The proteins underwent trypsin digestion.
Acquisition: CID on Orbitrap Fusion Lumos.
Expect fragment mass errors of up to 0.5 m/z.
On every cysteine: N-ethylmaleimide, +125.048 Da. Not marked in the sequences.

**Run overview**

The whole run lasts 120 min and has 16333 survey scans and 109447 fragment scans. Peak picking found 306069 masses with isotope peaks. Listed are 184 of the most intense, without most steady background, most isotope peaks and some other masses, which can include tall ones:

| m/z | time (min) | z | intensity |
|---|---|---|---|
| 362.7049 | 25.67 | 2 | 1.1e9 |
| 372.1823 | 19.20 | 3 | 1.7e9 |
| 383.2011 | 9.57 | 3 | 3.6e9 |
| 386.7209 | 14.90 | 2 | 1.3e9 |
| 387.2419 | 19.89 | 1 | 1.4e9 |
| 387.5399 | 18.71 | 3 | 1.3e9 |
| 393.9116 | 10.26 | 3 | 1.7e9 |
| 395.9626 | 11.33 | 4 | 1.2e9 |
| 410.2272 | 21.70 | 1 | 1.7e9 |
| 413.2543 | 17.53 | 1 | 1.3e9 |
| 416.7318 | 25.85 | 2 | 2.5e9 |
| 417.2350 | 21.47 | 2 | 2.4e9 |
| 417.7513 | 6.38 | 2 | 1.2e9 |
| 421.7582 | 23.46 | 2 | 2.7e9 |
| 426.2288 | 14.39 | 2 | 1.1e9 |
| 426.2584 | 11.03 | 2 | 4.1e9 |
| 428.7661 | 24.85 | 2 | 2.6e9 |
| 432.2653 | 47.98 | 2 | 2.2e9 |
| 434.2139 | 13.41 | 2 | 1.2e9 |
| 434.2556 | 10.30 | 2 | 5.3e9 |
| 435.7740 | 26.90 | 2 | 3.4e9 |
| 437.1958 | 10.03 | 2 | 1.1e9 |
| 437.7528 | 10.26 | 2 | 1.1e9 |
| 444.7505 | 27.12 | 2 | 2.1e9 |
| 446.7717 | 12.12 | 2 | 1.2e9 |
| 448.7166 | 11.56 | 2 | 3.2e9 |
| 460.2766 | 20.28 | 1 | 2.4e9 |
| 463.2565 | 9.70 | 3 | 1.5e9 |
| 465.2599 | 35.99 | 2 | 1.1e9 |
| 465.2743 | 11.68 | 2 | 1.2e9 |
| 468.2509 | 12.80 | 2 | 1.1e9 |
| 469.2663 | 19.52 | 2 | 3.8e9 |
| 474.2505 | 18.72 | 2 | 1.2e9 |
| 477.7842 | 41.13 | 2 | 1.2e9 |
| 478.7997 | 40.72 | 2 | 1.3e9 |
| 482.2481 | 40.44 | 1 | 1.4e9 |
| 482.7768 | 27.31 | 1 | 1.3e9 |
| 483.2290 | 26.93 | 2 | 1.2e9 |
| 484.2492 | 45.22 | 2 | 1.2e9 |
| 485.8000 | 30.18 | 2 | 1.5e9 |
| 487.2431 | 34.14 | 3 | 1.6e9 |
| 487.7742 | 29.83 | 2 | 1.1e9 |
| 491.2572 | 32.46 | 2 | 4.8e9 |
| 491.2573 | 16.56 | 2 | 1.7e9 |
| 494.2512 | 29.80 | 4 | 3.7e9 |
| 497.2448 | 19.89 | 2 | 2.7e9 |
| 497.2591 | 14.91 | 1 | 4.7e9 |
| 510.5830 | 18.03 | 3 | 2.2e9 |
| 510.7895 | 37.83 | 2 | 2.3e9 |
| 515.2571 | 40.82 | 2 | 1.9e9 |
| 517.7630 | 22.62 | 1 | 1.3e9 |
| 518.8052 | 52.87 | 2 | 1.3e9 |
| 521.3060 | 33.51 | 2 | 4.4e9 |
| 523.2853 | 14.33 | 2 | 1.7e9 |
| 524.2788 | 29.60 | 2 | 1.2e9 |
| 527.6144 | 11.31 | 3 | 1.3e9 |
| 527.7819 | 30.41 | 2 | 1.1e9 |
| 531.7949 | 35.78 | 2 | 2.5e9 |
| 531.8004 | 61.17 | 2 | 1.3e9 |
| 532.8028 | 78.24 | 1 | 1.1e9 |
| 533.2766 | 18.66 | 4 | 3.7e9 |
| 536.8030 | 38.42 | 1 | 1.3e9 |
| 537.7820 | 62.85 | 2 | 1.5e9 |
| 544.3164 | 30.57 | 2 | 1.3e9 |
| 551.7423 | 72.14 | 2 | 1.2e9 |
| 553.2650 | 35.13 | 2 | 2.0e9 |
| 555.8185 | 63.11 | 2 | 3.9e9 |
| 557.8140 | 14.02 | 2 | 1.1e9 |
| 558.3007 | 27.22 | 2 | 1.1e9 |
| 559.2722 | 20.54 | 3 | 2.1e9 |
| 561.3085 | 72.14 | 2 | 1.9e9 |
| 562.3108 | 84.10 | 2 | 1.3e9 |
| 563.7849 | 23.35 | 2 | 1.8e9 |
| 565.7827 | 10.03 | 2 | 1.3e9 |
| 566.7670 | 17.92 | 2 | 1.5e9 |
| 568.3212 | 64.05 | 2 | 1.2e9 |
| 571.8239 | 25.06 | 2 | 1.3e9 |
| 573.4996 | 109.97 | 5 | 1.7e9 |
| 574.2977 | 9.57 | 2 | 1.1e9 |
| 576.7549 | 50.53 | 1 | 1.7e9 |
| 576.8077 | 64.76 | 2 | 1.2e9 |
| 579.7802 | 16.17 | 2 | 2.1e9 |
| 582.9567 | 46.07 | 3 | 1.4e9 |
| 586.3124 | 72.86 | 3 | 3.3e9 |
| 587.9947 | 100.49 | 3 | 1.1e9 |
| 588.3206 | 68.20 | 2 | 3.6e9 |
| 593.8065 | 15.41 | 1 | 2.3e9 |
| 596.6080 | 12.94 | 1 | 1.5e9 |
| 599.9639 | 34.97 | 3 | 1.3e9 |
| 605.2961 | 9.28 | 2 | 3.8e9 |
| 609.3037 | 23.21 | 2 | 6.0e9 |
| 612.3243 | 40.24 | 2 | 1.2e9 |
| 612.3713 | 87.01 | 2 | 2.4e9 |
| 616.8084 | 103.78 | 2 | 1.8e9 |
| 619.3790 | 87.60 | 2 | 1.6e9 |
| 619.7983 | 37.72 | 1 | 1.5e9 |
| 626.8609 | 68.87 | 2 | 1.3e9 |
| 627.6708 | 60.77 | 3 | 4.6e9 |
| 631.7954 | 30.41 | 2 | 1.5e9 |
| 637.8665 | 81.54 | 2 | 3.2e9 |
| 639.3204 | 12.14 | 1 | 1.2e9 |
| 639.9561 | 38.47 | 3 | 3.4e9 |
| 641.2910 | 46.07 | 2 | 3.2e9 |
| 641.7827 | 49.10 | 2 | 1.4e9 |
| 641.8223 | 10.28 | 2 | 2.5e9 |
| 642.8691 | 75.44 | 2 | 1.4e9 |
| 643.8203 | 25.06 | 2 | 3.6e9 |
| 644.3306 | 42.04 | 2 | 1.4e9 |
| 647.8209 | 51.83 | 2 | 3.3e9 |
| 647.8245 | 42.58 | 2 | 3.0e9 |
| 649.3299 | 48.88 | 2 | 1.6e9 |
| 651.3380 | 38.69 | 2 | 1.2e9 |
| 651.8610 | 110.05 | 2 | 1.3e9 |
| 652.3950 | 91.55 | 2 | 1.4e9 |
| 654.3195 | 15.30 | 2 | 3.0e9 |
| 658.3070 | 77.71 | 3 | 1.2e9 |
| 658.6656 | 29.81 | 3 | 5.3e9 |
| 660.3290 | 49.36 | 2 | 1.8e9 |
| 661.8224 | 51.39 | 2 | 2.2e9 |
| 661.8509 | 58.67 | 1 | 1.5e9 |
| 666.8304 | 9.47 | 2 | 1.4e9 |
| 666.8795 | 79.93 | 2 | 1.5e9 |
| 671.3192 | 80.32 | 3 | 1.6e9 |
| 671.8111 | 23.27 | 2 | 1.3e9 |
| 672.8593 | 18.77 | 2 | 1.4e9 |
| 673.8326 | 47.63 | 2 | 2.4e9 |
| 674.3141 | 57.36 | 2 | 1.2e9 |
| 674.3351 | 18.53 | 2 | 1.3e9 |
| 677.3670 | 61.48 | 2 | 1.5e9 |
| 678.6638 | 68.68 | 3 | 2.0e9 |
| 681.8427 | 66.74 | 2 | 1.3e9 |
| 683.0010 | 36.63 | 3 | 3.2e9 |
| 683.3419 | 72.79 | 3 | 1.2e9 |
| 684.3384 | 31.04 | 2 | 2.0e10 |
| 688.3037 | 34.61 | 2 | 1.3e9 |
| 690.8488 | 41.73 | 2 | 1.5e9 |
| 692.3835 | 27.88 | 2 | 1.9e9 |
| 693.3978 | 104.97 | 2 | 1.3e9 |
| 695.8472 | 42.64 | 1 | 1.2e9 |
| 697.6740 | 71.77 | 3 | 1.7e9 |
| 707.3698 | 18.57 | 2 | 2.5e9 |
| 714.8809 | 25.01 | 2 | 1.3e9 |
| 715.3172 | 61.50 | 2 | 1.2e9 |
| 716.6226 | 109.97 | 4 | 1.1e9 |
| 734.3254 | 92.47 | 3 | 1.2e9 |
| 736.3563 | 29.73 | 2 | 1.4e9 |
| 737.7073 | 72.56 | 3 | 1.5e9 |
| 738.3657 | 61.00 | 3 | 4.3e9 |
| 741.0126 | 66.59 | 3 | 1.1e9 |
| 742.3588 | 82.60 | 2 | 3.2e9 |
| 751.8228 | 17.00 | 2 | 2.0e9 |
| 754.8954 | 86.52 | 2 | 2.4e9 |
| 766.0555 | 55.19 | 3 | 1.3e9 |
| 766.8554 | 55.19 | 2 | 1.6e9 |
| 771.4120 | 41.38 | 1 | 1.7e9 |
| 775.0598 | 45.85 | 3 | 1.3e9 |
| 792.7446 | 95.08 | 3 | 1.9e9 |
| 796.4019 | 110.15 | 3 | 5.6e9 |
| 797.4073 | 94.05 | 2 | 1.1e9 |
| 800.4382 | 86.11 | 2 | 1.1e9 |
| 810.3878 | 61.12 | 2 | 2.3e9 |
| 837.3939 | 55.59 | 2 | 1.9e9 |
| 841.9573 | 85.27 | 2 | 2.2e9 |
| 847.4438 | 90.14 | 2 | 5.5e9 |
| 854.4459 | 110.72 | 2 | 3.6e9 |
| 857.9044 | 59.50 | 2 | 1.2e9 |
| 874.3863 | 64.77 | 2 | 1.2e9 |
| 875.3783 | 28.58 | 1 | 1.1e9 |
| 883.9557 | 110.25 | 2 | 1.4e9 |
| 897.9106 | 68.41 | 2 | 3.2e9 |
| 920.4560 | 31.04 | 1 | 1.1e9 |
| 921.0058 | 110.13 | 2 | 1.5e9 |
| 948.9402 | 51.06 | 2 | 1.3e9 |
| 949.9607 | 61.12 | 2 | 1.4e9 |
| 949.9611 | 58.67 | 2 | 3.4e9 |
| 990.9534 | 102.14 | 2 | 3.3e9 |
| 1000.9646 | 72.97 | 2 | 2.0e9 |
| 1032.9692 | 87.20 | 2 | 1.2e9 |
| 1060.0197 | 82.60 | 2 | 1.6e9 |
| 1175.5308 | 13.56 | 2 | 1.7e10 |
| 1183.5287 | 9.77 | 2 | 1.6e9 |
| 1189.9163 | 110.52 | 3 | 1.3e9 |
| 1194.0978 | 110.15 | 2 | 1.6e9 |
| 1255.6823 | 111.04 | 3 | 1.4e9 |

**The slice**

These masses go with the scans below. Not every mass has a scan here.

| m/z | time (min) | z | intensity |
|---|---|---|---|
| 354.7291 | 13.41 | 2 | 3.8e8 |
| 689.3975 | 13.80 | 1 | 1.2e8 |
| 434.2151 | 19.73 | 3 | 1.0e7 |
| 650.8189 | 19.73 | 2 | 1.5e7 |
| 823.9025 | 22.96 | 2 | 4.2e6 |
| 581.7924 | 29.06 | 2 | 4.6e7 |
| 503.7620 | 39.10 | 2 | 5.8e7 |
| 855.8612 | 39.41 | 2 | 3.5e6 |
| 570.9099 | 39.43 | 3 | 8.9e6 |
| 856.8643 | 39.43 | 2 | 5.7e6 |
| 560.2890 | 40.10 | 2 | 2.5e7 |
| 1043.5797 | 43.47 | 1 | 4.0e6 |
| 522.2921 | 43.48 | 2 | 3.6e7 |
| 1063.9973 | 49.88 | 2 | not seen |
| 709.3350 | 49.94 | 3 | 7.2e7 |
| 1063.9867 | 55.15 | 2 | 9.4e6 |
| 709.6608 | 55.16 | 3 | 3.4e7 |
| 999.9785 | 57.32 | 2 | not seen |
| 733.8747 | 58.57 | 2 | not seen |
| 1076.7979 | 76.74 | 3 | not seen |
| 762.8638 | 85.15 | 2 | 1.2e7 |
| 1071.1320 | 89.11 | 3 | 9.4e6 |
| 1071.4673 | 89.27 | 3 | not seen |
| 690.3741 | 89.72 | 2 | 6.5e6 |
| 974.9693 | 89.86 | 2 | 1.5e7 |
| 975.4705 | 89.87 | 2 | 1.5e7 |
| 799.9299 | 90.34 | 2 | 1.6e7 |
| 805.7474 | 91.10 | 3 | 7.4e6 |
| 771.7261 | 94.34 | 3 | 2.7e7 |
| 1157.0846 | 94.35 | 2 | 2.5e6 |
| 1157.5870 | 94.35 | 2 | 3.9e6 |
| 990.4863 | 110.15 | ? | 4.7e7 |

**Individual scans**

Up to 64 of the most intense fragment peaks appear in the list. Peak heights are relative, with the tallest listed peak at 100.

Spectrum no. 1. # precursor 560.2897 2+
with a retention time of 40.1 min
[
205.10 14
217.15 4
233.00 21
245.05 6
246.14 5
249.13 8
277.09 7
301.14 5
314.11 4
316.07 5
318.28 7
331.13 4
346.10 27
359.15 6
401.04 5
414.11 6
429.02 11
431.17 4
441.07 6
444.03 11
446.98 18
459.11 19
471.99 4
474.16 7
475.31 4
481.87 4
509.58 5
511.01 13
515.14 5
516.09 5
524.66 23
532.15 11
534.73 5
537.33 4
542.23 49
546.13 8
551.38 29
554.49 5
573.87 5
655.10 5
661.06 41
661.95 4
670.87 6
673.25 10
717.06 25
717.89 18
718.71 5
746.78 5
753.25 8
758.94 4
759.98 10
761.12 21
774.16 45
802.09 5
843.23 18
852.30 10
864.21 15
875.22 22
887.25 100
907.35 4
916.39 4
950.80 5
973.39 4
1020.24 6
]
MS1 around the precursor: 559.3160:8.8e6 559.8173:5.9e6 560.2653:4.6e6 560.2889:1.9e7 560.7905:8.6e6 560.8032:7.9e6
Annotated peaks:
  205.10 a2
  233.00 b2
  331.13 y6^2
  346.10 b3
  429.02 y4-18
  431.17 a4
  441.07 b4-18
  444.03 y8^2
  446.98 y4
  459.11 b4
  546.13 y5
  551.38 parent-18^2
  655.10 b6-18
  661.06 y6
  661.95 y6 iso1
  673.25 b6
  774.16 y7
  887.25 y8
  916.39 b8
  973.39 b9
Best hit: TMLLDVENGK
Estimated probability: 99%

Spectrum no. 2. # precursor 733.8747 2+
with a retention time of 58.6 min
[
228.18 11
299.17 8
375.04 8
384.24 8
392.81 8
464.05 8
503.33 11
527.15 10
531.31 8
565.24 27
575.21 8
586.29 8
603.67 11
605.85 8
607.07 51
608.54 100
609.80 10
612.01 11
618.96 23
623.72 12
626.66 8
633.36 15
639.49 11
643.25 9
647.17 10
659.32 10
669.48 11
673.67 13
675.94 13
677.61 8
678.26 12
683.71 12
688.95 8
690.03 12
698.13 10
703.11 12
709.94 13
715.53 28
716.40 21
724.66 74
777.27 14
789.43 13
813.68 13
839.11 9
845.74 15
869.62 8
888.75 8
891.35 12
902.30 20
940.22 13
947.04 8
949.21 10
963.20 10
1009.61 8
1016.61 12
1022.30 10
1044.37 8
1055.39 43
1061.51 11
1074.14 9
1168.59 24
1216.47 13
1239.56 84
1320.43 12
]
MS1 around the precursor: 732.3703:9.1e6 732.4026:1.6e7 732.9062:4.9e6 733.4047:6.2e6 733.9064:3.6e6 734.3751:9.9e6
Annotated peaks:
  228.18 b2
  299.17 b3
  384.24 a4
  464.05 y4
  527.15 b5
  565.24 y5
  678.26 y6
  724.66 parent-18^2
  777.27 y7
  789.43 b7
  902.30 b8
  940.22 y8
  1055.39 y9
  1168.59 y10
  1239.56 y11
  1320.43 b12
Best hit: VQALDYVITDSDK
Estimated probability: 99%

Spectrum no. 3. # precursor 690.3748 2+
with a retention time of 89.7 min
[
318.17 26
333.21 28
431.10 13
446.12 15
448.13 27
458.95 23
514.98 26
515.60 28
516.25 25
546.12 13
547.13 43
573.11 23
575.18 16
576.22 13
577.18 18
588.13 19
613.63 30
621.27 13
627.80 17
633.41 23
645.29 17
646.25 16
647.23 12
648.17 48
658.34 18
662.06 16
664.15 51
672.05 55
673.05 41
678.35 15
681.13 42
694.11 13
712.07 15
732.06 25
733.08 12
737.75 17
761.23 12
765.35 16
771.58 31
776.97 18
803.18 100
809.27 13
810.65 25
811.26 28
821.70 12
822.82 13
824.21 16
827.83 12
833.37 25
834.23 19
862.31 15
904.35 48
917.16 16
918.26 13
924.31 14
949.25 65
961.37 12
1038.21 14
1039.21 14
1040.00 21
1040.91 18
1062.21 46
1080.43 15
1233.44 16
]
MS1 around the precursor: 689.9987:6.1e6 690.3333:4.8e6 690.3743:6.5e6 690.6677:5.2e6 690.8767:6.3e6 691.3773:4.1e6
Annotated peaks:
  318.17 b3
  431.10 b4
  546.12 b5
  547.13 y5
  588.13 y11^2
  648.17 y6
  681.13 parent-18^2
  732.06 b7
  733.08 b7 iso1
  833.37 b8
  949.25 y9
  1062.21 y10
  1233.44 b12
Best hit: GFIIDSVTGELTK
Estimated probability: 99%

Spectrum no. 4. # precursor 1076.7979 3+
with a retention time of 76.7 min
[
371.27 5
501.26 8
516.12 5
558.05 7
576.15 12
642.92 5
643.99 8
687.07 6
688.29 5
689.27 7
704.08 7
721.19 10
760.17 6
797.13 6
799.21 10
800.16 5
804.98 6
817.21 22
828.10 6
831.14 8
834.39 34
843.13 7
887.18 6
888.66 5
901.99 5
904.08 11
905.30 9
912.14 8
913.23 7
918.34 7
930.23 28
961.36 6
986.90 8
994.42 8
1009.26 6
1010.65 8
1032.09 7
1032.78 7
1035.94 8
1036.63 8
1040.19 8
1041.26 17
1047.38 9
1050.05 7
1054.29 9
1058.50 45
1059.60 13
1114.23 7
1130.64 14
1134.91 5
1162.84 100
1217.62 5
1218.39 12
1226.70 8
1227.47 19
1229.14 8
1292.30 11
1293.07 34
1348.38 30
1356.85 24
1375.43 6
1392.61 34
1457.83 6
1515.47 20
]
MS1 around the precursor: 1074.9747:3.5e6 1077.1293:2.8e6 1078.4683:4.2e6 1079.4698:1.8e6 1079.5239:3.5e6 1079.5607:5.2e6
Annotated peaks:
  516.12 b5
  986.90 y16^2
  1036.63 y17^2
  1047.38 y9-18
  1058.50 b10
  1059.60 b10 iso1
  1162.84 y20^2
  1227.47 y21^2
  1293.07 y22^2
  1356.85 y23^2
  1392.61 y24^2
  1515.47 y26^2
Best hit: VVDMAQMEPGVVHAEDYQ[Deamidated]YM[Oxidation]CSEAGQAK
Estimated probability: 55%
Runners-up: VVDMAQMEPGVVHAEDYQYM[Oxidation]CSEAGQAK with an M+1 precursor (confidence 20%); VVDMAQMEPGVVHAEDYQYM[Oxidation]CSEAGQ[Deamidated]AK (confidence 15%)

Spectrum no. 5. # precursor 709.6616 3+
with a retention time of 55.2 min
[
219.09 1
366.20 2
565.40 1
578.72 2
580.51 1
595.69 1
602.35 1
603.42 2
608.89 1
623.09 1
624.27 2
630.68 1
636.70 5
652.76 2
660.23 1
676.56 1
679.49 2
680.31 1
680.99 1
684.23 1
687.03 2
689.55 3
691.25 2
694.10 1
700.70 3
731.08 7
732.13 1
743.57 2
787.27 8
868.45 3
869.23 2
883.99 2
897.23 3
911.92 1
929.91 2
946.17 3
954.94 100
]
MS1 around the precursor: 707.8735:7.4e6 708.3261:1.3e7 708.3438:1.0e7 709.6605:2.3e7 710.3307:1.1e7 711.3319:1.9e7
Annotated peaks:
  787.27 y15^2
  883.99 b17^2
  946.17 y18-18^2
  954.94 y18^2
Best hit: SMN[Deamidated]GYSAGHIETFPESGTIK
Estimated probability: 85%

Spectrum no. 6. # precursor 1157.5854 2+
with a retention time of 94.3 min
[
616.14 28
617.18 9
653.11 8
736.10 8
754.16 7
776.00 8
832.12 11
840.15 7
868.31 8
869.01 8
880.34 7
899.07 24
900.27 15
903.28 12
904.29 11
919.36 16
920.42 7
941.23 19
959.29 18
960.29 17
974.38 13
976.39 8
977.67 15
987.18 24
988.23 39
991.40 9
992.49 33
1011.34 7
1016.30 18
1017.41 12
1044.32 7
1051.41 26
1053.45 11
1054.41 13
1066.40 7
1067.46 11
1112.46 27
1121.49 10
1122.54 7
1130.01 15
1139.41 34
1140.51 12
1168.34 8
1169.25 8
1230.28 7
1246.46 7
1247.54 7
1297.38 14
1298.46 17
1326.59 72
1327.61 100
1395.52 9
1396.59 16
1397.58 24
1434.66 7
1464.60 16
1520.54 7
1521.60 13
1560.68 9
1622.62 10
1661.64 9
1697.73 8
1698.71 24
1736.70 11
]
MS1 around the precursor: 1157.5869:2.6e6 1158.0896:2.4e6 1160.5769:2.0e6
Annotated peaks:
  616.14 y6
  832.12 y8 or b9-18
  868.31 y17^2
  919.36 y9
  920.42 y9 iso1
  959.29 a10
  977.67 y19^2
  987.18 b10
  1326.59 y12
  1520.54 y14
  1661.64 y16-17
  1697.73 b16
Best hit: VIFFAGGTGHPYFSTDTGAVLR with an M+1 precursor
Estimated probability: 99%

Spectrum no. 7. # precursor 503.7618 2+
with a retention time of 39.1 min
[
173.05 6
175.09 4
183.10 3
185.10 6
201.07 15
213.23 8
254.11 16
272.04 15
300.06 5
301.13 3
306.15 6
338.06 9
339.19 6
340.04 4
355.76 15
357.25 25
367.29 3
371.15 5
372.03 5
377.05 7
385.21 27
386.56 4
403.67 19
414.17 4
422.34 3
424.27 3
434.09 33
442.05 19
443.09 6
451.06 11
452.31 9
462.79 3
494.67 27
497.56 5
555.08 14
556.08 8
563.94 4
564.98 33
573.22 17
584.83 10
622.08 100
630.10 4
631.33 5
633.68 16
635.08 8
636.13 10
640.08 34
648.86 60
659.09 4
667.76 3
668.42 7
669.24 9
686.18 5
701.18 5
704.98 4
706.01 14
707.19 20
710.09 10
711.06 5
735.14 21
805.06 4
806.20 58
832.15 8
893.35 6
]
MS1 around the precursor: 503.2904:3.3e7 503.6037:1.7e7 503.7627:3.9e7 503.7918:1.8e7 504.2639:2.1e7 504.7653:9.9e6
Annotated peaks:
  173.05 a2
  175.09 y1
  183.10 b2-18
  201.07 b2
  254.11 b3-18
  272.04 b3
  306.15 y2
  377.05 y3
  385.21 b4
  403.67 y8^2
  414.17 a5
  434.09 y4
  442.05 b5
  443.09 b5 iso1
  494.67 parent-18^2
  555.08 b6-18
  564.98 y5
  573.22 b6
  622.08 y6
  630.10 b7
  701.18 b8
  735.14 y7
  806.20 y8
  832.15 b9
  893.35 y9
Best hit: LSALGMGAMR
Estimated probability: 99%

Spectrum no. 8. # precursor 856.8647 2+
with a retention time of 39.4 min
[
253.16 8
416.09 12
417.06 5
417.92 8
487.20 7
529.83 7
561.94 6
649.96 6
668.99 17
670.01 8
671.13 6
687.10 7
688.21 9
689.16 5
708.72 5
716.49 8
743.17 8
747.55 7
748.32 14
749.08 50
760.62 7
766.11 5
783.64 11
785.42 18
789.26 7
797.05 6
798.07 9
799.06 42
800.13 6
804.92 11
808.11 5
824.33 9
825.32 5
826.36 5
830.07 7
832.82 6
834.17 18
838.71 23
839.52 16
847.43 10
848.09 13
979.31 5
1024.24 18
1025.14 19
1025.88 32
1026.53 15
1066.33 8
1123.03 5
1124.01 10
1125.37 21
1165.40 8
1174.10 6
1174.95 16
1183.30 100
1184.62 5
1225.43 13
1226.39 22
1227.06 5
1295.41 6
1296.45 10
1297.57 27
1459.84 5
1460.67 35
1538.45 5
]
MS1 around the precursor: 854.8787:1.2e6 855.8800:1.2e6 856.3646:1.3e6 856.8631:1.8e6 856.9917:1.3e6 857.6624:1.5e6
Annotated peaks:
  253.16 b2
  416.09 b3
  487.20 b4
  1024.24 y8
  1295.41 y11
Best hit: DHYATVCFSNTGDR with an M+2 precursor
Estimated probability: 80%

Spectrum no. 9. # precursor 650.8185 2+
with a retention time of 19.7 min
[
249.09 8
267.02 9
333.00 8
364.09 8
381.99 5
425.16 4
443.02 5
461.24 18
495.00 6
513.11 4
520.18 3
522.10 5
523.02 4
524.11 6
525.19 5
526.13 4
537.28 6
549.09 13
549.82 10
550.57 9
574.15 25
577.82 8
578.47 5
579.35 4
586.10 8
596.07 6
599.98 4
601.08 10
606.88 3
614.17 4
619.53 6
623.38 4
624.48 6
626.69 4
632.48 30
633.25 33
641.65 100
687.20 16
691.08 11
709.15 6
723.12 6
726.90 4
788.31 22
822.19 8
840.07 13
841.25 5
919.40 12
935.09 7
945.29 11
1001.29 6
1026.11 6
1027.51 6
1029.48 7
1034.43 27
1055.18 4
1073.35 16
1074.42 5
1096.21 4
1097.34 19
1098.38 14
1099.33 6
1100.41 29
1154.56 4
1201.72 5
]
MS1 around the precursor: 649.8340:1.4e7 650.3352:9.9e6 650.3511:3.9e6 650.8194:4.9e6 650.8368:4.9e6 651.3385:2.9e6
Annotated peaks:
  249.09 b2-18
  267.02 b2
  333.00 y3
  381.99 b3
  443.02 y4-18
  461.24 y4
  495.00 b4-18
  513.11 b4
  574.15 y5
  596.07 b5-18
  614.17 b5
  641.65 parent-18^2
  687.20 y6
  709.15 b6-18
  788.31 y7
  822.19 b7-18
  919.40 y8
  1034.43 y9
Best hit: EHDMTILQTGR
Estimated probability: 99%

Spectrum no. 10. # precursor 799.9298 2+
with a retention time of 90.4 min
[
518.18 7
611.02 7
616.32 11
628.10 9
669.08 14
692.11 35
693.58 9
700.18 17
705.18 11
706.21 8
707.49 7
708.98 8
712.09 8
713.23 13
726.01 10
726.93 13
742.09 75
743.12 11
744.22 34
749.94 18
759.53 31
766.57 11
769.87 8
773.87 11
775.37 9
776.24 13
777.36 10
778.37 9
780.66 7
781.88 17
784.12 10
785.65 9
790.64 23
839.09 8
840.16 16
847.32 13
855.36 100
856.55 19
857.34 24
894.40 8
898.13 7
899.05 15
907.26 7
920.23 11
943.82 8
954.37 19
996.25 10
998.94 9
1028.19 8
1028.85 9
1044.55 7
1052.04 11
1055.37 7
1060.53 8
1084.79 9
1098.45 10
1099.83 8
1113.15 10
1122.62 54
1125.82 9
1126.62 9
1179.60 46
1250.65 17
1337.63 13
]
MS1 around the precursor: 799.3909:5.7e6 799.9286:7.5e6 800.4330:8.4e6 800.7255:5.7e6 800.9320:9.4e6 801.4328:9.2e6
Annotated peaks:
  744.22 b8
  855.36 y7
  856.55 y7 iso1
  857.34 b9
  954.37 b10 or y8
  1055.37 a11
  1122.62 y10
  1179.60 y11
  1250.65 y12
  1337.63 y13
Best hit: NFSAGPAVLPEEVLR
Estimated probability: 99%

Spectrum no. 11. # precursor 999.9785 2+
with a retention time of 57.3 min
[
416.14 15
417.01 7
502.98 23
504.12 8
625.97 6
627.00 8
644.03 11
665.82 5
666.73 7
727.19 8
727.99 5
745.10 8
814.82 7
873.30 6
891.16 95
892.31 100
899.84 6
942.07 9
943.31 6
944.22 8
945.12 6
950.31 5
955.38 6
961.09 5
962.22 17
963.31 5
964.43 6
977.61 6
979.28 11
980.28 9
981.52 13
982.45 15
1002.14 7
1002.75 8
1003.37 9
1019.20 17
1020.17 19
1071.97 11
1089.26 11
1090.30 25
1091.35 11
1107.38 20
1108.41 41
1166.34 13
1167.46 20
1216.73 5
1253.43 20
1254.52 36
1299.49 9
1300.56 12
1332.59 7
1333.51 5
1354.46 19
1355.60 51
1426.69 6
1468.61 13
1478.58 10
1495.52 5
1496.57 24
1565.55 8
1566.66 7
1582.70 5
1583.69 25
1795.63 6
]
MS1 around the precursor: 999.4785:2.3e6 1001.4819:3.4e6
Annotated peaks:
  416.14 y4 or b4
  502.98 y5
  504.12 y5 iso1
  625.97 b6-18
  644.03 b6
  727.19 b7-18
  745.10 b7
  873.30 y8-18
  891.16 y8
  892.31 y16^2
  962.22 b9-17
  963.31 b9-17 iso1
  979.28 b9
  980.28 b9 iso1
  1002.14 y9-17
  1019.20 y9
  1089.26 b10-18
  1090.30 b10-17
  1091.35 b10-17 iso1
  1107.38 b10
  1166.34 y10
  1253.43 y11
  1332.59 b12
  1333.51 b12 iso1
  1354.46 y12
  1478.58 b13-17
  1495.52 b13
  1565.55 b14-17 or y14-17
Best hit: LTNSDITSFQPQYSPDGK with an M+1 precursor
Estimated probability: 75%
Runners-up: LTNSDITSFQ[Deamidated]PQYSPDGK (confidence 10%); LTNSDITSFQPQ[Deamidated]YSPDGK (confidence 10%)

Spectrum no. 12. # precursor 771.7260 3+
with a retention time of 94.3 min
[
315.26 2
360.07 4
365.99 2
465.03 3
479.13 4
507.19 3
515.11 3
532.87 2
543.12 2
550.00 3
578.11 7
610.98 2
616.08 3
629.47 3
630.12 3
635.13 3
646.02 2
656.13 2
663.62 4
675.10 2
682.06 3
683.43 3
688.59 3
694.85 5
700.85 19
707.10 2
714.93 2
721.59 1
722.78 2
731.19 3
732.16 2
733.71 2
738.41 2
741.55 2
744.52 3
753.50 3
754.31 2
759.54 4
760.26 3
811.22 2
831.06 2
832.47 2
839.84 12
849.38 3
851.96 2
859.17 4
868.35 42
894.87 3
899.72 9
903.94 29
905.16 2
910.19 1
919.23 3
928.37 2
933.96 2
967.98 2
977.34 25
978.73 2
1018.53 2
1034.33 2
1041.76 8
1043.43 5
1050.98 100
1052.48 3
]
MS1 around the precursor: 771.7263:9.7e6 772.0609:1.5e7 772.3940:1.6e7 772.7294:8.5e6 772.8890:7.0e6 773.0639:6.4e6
Annotated peaks:
  360.07 b3
  479.13 a4
  507.19 b4
  515.11 y5
  578.11 b5
  635.13 b6
  663.62 y12^2
  700.85 y20^3
  731.19 y7
  811.22 y15^2
  839.84 y16^2
  849.38 b16^2
  868.35 y17^2
  899.72 b17^2
  903.94 y18^2
  977.34 y19^2
  1041.76 y20-18^2
  1050.98 y20^2
Best hit: VIFFAGGTGHPYFSTDTGAVLR
Estimated probability: 99%

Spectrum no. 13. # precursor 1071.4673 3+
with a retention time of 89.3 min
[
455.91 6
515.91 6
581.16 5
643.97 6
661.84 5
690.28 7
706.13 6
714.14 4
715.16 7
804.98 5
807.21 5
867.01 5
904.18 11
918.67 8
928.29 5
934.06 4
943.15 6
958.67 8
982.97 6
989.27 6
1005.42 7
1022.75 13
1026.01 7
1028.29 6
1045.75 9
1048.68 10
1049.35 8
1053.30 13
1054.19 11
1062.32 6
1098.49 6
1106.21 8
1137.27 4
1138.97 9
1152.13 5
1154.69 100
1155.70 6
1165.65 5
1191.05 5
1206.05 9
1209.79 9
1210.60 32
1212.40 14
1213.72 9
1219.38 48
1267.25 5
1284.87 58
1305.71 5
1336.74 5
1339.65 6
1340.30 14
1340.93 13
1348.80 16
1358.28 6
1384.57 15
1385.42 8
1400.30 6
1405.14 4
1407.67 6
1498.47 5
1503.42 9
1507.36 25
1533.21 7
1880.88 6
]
Annotated peaks:
  690.28 y7
  904.18 b8
  1049.35 y9
  1138.97 b20-17^2 or b20-18^2
  1154.69 y20^2
  1209.79 y21-18^2
  1212.40 y10
  1219.38 y21^2
  1284.87 y22^2
  1340.30 y11
  1348.80 y23^2
  1384.57 y24^2
  1405.14 b24^2
  1503.42 y12
  1507.36 y26^2
  1533.21 b27^2
Best hit: VVDMAQMEPGVVHAEDYQYMCSEAGQAK with an M+1 precursor
Estimated probability: 99%

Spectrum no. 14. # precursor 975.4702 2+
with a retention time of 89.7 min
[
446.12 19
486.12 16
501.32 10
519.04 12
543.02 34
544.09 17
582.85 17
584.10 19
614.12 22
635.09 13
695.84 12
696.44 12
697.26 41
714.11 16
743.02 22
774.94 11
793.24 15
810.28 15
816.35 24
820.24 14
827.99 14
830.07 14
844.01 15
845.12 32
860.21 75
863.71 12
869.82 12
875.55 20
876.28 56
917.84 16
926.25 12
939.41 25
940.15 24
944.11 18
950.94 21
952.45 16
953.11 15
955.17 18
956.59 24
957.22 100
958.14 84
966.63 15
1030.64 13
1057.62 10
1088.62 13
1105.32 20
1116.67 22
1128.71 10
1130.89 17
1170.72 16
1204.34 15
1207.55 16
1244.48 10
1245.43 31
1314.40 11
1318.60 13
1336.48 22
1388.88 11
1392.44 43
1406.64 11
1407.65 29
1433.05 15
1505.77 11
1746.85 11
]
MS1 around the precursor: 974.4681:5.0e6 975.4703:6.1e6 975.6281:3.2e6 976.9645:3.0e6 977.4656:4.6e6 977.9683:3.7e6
Annotated peaks:
  486.12 y5
  543.02 y6
  614.12 y7
  696.44 y14^2
  743.02 y8
  820.24 b7
  845.12 y17^2
  955.17 y10-18
  1105.32 b10
  1244.48 y13
  1406.64 b13
Best hit: EMIALFDGVETEAGPANGK with an M+1 precursor
Estimated probability: 95%

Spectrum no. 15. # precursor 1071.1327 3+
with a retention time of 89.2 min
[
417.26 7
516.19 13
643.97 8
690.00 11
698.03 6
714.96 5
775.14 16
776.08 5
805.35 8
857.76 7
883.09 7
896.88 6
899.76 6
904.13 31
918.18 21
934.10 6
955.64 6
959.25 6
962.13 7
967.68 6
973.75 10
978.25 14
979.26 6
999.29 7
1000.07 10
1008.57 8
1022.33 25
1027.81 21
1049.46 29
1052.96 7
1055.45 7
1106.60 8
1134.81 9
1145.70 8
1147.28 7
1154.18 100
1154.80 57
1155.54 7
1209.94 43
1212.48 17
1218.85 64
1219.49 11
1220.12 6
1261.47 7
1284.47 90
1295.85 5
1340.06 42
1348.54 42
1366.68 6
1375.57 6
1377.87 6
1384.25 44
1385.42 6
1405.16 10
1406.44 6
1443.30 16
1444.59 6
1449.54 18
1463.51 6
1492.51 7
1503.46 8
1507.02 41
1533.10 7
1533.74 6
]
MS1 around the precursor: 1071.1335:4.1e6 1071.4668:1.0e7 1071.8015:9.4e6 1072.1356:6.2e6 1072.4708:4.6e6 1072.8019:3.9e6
Annotated peaks:
  516.19 b5
  643.97 b6
  690.00 y7
  775.14 b7
  776.08 b7 iso1
  904.13 b8
  918.18 y8
  978.25 y16^2
  1000.07 b18^2
  1027.81 y17^2
  1049.46 y9
  1147.28 b20^2
  1154.18 y20^2
  1209.94 y21-18^2
  1212.48 y10
  1218.85 y21^2
  1261.47 b21^2
  1284.47 y22^2
  1348.54 y23^2
  1384.25 y24^2
  1405.16 b24^2
  1449.54 y25^2
  1503.46 y12
  1507.02 y26^2
  1533.10 b27^2
Best hit: VVDMAQMEPGVVHAEDYQYMCSEAGQAK
Estimated probability: 99%

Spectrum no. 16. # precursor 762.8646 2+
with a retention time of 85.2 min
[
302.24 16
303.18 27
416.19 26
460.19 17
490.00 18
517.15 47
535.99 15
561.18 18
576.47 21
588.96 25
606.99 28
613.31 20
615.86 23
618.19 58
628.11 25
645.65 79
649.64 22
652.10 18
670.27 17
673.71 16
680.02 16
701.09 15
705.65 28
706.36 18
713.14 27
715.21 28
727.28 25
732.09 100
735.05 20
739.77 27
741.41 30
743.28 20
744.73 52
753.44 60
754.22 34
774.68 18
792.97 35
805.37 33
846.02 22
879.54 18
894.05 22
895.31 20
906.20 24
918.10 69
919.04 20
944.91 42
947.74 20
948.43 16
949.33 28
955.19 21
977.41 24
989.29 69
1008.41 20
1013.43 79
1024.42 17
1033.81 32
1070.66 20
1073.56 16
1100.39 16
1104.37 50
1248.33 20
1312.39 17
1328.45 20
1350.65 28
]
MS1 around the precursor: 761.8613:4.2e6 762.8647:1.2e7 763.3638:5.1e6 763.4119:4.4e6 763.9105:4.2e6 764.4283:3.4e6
Annotated peaks:
  303.18 y2
  416.19 y3
  517.15 y4
  535.99 b4
  588.96 b5-18
  606.99 b5
  618.19 y5
  645.65 y10^2
  715.21 y6-17
  732.09 y6
  753.44 parent-18^2
  792.97 b6
  918.10 y7
  919.04 y7 iso1
  989.29 y8
  1008.41 b8
  1104.37 y9
  1350.65 b11
Best hit: FSWDAWNTTLQR
Estimated probability: 99%

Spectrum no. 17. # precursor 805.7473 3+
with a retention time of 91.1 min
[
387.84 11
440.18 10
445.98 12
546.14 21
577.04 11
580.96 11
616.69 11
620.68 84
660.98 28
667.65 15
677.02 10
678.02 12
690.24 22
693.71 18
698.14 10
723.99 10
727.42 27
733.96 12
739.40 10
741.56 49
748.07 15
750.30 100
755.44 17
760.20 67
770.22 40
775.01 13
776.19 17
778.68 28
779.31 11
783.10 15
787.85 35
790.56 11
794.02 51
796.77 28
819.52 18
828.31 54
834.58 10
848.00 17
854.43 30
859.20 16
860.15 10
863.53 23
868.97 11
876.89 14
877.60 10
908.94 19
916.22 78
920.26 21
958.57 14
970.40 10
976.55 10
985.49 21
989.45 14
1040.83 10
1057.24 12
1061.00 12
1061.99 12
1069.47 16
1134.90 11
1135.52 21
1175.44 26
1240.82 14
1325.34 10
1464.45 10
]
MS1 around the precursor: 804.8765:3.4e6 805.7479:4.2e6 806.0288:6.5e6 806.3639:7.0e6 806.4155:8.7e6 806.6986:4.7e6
Annotated peaks:
  546.14 y5
  620.68 y12^2
  678.02 y13^2
  693.71 b12^2
  750.30 b13^2
  760.20 y7
  770.22 b14-18^2 or b14-17^2
  778.68 b14^2
  828.31 b15^2
  859.20 y8
  860.15 y8 iso1
  868.97 b16-18^2
  908.94 y17^2
  916.22 y9
  920.26 a8
  1134.90 b21^2
  1175.44 b10
Best hit: IANYHFTTLNPNLGVVDLDNGK
Estimated probability: 99%

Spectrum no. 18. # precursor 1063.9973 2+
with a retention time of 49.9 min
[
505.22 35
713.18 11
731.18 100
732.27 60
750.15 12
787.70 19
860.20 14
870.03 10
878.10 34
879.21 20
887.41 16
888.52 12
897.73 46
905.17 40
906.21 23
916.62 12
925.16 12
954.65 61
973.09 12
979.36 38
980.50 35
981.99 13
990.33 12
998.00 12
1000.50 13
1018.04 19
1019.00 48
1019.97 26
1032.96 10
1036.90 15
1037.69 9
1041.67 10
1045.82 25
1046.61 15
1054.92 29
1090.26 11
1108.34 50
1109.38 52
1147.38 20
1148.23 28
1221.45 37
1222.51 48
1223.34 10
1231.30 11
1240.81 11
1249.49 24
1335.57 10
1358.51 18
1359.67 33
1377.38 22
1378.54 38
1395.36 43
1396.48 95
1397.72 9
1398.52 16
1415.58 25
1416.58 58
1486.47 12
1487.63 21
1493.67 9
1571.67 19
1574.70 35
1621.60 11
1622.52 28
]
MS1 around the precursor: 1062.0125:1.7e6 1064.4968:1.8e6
Annotated peaks:
  505.22 y5
  713.18 y7-18
  731.18 y7
  732.27 y7 iso1
  750.15 b8-18
  878.10 y8
  879.21 y8 iso1
  897.73 y17^2
  905.17 b9
  906.21 b9 iso1
  954.65 y18^2
  979.36 y9
  990.33 b19^2 or a10
  1108.34 y10
  1147.38 b11
  1221.45 y11
  1231.30 b12-17
  1358.51 y12
  1377.38 b13-18
  1395.36 b13
  1398.52 y13-17
  1415.58 y13
  1486.47 y14
  1621.60 b15
Best hit: SMNGYSAGHIETFPESGTIK with an M+1 precursor
Estimated probability: 99%

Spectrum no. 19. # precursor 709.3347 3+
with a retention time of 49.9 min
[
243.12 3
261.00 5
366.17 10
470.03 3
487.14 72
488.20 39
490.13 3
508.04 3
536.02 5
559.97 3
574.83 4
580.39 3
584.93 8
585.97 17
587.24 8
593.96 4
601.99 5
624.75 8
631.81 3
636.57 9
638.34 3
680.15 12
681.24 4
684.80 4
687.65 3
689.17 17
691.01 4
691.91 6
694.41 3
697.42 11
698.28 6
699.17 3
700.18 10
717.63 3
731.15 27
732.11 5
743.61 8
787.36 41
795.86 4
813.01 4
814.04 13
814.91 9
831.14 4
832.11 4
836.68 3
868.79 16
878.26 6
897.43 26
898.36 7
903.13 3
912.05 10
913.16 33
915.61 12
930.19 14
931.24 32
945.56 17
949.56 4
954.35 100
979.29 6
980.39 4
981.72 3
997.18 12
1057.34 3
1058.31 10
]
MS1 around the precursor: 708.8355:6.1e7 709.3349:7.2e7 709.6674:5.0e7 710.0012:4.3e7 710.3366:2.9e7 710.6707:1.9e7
Annotated peaks:
  366.17 y7^2
  624.75 b12^2
  680.15 y12^2
  731.15 y7
  732.11 y7 iso1
  787.36 y15^2
  868.79 y16^2
  897.43 y17^2
  945.56 y18-18^2
  954.35 y18^2
Best hit: SMNGYSAGHIETFPESGTIK
Estimated probability: 90%

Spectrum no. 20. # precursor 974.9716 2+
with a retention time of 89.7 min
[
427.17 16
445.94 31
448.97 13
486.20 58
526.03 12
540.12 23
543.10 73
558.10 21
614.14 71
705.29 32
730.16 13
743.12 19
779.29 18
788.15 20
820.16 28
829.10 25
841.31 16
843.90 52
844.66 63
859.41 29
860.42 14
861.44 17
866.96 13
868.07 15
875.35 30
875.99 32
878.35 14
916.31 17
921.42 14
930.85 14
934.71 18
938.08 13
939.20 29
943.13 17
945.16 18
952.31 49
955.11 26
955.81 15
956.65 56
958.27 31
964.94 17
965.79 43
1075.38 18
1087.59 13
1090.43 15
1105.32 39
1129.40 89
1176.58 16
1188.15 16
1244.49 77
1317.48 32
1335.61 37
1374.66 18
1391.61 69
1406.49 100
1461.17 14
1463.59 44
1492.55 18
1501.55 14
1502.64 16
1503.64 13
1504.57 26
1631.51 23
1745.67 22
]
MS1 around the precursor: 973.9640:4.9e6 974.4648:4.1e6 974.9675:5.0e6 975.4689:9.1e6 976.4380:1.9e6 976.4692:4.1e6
Annotated peaks:
  427.17 b4-18
  486.20 y5
  540.12 b5-18
  543.10 y6
  558.10 b5
  614.14 y7
  705.29 b6
  743.12 y8
  820.16 b7
  844.66 y9 or y17^2
  859.41 b8-18
  860.42 b8-18 iso1
  958.27 b9-18
  965.79 parent-18^2
  1105.32 b10
  1129.40 y12
  1244.49 y13
  1317.48 b12-18
  1335.61 b12
  1391.61 y14
  1406.49 b13
  1463.59 b14
  1504.57 y15
  1631.51 b16
  1745.67 b17
Best hit: EMIALFDGVETEAGPANGK
Estimated probability: 99%

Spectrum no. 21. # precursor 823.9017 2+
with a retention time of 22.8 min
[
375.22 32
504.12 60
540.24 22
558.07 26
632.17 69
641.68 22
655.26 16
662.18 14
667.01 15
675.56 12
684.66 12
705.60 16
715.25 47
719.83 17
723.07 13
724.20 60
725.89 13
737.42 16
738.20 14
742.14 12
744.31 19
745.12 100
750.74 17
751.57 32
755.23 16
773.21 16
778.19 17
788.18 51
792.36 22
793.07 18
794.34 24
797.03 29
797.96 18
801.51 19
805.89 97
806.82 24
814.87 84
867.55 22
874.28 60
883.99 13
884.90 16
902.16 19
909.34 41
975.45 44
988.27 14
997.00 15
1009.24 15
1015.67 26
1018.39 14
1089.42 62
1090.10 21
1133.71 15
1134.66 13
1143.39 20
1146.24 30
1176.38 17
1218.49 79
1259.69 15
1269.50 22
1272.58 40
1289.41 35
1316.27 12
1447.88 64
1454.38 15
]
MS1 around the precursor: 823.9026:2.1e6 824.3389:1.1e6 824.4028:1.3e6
Annotated peaks:
  375.22 y3
  504.12 y4
  540.24 b6-18
  558.07 b6
  632.17 y5
  655.26 b7-17
  724.20 y13^2
  745.12 y6
  755.23 b8-18
  773.21 b8
  788.18 y14^2
  814.87 parent-18^2
  874.28 y7
  902.16 b9
  975.45 y8
  1089.42 y9
  1143.39 b11
  1218.49 y10
  1272.58 b12
  1289.41 y11
  1447.88 y13
Best hit: AQGTAENTELQESIR
Estimated probability: 99%

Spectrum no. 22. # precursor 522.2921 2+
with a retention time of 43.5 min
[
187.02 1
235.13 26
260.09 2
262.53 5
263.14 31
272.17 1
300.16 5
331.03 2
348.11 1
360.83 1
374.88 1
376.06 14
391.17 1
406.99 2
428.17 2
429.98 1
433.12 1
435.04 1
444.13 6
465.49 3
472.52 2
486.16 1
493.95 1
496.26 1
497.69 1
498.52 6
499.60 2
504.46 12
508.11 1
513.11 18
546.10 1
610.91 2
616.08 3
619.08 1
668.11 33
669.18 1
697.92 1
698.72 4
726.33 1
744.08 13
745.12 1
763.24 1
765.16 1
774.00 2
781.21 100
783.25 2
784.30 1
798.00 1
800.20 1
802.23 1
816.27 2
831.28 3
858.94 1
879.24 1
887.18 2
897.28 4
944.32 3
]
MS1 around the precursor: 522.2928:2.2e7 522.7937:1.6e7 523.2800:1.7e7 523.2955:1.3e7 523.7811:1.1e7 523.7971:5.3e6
Annotated peaks:
  235.13 a2
  262.53 y4^2
  263.14 b2
  376.06 b3
  472.52 y8^2
  513.11 parent-18^2
  668.11 y6
  669.18 y6 iso1
  781.21 y7
  897.28 b8
  944.32 y8
Best hit: VYLGSYTLK
Estimated probability: 99%

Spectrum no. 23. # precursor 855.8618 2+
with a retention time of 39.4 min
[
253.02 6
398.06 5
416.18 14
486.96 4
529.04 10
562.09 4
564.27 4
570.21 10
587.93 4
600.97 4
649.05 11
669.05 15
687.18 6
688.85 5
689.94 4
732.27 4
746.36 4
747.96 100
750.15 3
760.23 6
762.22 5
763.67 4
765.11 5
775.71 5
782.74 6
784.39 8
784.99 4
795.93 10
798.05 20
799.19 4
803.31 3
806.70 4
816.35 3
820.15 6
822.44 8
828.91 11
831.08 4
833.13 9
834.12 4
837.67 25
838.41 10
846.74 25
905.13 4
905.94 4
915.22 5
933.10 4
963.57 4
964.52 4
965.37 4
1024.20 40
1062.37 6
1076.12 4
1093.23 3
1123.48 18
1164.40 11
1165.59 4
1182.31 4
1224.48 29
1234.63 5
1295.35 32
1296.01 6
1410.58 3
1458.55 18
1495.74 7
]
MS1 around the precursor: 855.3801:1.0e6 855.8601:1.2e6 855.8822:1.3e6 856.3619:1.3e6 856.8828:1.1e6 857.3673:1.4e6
Annotated peaks:
  253.02 b2
  398.06 b3-18
  416.18 b3
  486.96 b4
  562.09 y5
  570.21 b5-18
  649.05 y6
  669.05 b6-18
  687.18 b6
  846.74 parent-18^2
  915.22 b7
  1024.20 y8
  1062.37 b8
  1123.48 y9
  1224.48 y10
  1295.35 y11
  1458.55 y12
Best hit: DHYATVCFSNTGDR
Estimated probability: 99%

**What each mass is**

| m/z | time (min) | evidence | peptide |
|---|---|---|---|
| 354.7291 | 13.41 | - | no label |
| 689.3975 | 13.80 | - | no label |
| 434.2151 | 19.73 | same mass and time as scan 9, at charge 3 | EHDMTILQTGR |
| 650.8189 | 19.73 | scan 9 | EHDMTILQTGR |
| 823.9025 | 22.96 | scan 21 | AQGTAENTELQESIR |
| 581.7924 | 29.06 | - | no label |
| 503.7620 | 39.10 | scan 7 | LSALGMGAMR |
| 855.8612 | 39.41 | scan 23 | DHYATVCFSNTGDR |
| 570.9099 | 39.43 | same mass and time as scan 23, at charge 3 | DHYATVCFSNTGDR |
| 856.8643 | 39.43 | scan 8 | DHYATVCFSNTGDR with an M+2 precursor (uncertain) |
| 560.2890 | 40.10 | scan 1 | TMLLDVENGK |
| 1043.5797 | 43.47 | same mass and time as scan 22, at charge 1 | VYLGSYTLK |
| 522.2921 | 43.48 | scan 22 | VYLGSYTLK |
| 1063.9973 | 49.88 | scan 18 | SMNGYSAGHIETFPESGTIK with an M+1 precursor |
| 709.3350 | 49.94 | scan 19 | SMNGYSAGHIETFPESGTIK |
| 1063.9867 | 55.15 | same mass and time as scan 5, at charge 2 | SMN[Deamidated]GYSAGHIETFPESGTIK |
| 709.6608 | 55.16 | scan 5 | SMN[Deamidated]GYSAGHIETFPESGTIK |
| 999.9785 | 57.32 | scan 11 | LTNSDITSFQPQYSPDGK with an M+1 precursor (uncertain) |
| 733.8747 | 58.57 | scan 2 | VQALDYVITDSDK |
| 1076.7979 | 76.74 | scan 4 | VVDMAQMEPGVVHAEDYQ[Deamidated]YM[Oxidation]CSEAGQAK (uncertain) |
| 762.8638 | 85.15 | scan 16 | FSWDAWNTTLQR |
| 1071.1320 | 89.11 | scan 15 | VVDMAQMEPGVVHAEDYQYMCSEAGQAK |
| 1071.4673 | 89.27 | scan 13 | VVDMAQMEPGVVHAEDYQYMCSEAGQAK with an M+1 precursor |
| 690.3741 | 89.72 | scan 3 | GFIIDSVTGELTK |
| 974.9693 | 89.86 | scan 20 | EMIALFDGVETEAGPANGK |
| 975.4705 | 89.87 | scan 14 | EMIALFDGVETEAGPANGK with an M+1 precursor |
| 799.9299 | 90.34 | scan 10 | NFSAGPAVLPEEVLR |
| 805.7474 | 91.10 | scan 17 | IANYHFTTLNPNLGVVDLDNGK |
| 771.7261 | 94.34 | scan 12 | VIFFAGGTGHPYFSTDTGAVLR |
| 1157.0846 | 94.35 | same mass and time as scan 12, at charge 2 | VIFFAGGTGHPYFSTDTGAVLR |
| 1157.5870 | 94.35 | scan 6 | VIFFAGGTGHPYFSTDTGAVLR with an M+1 precursor |
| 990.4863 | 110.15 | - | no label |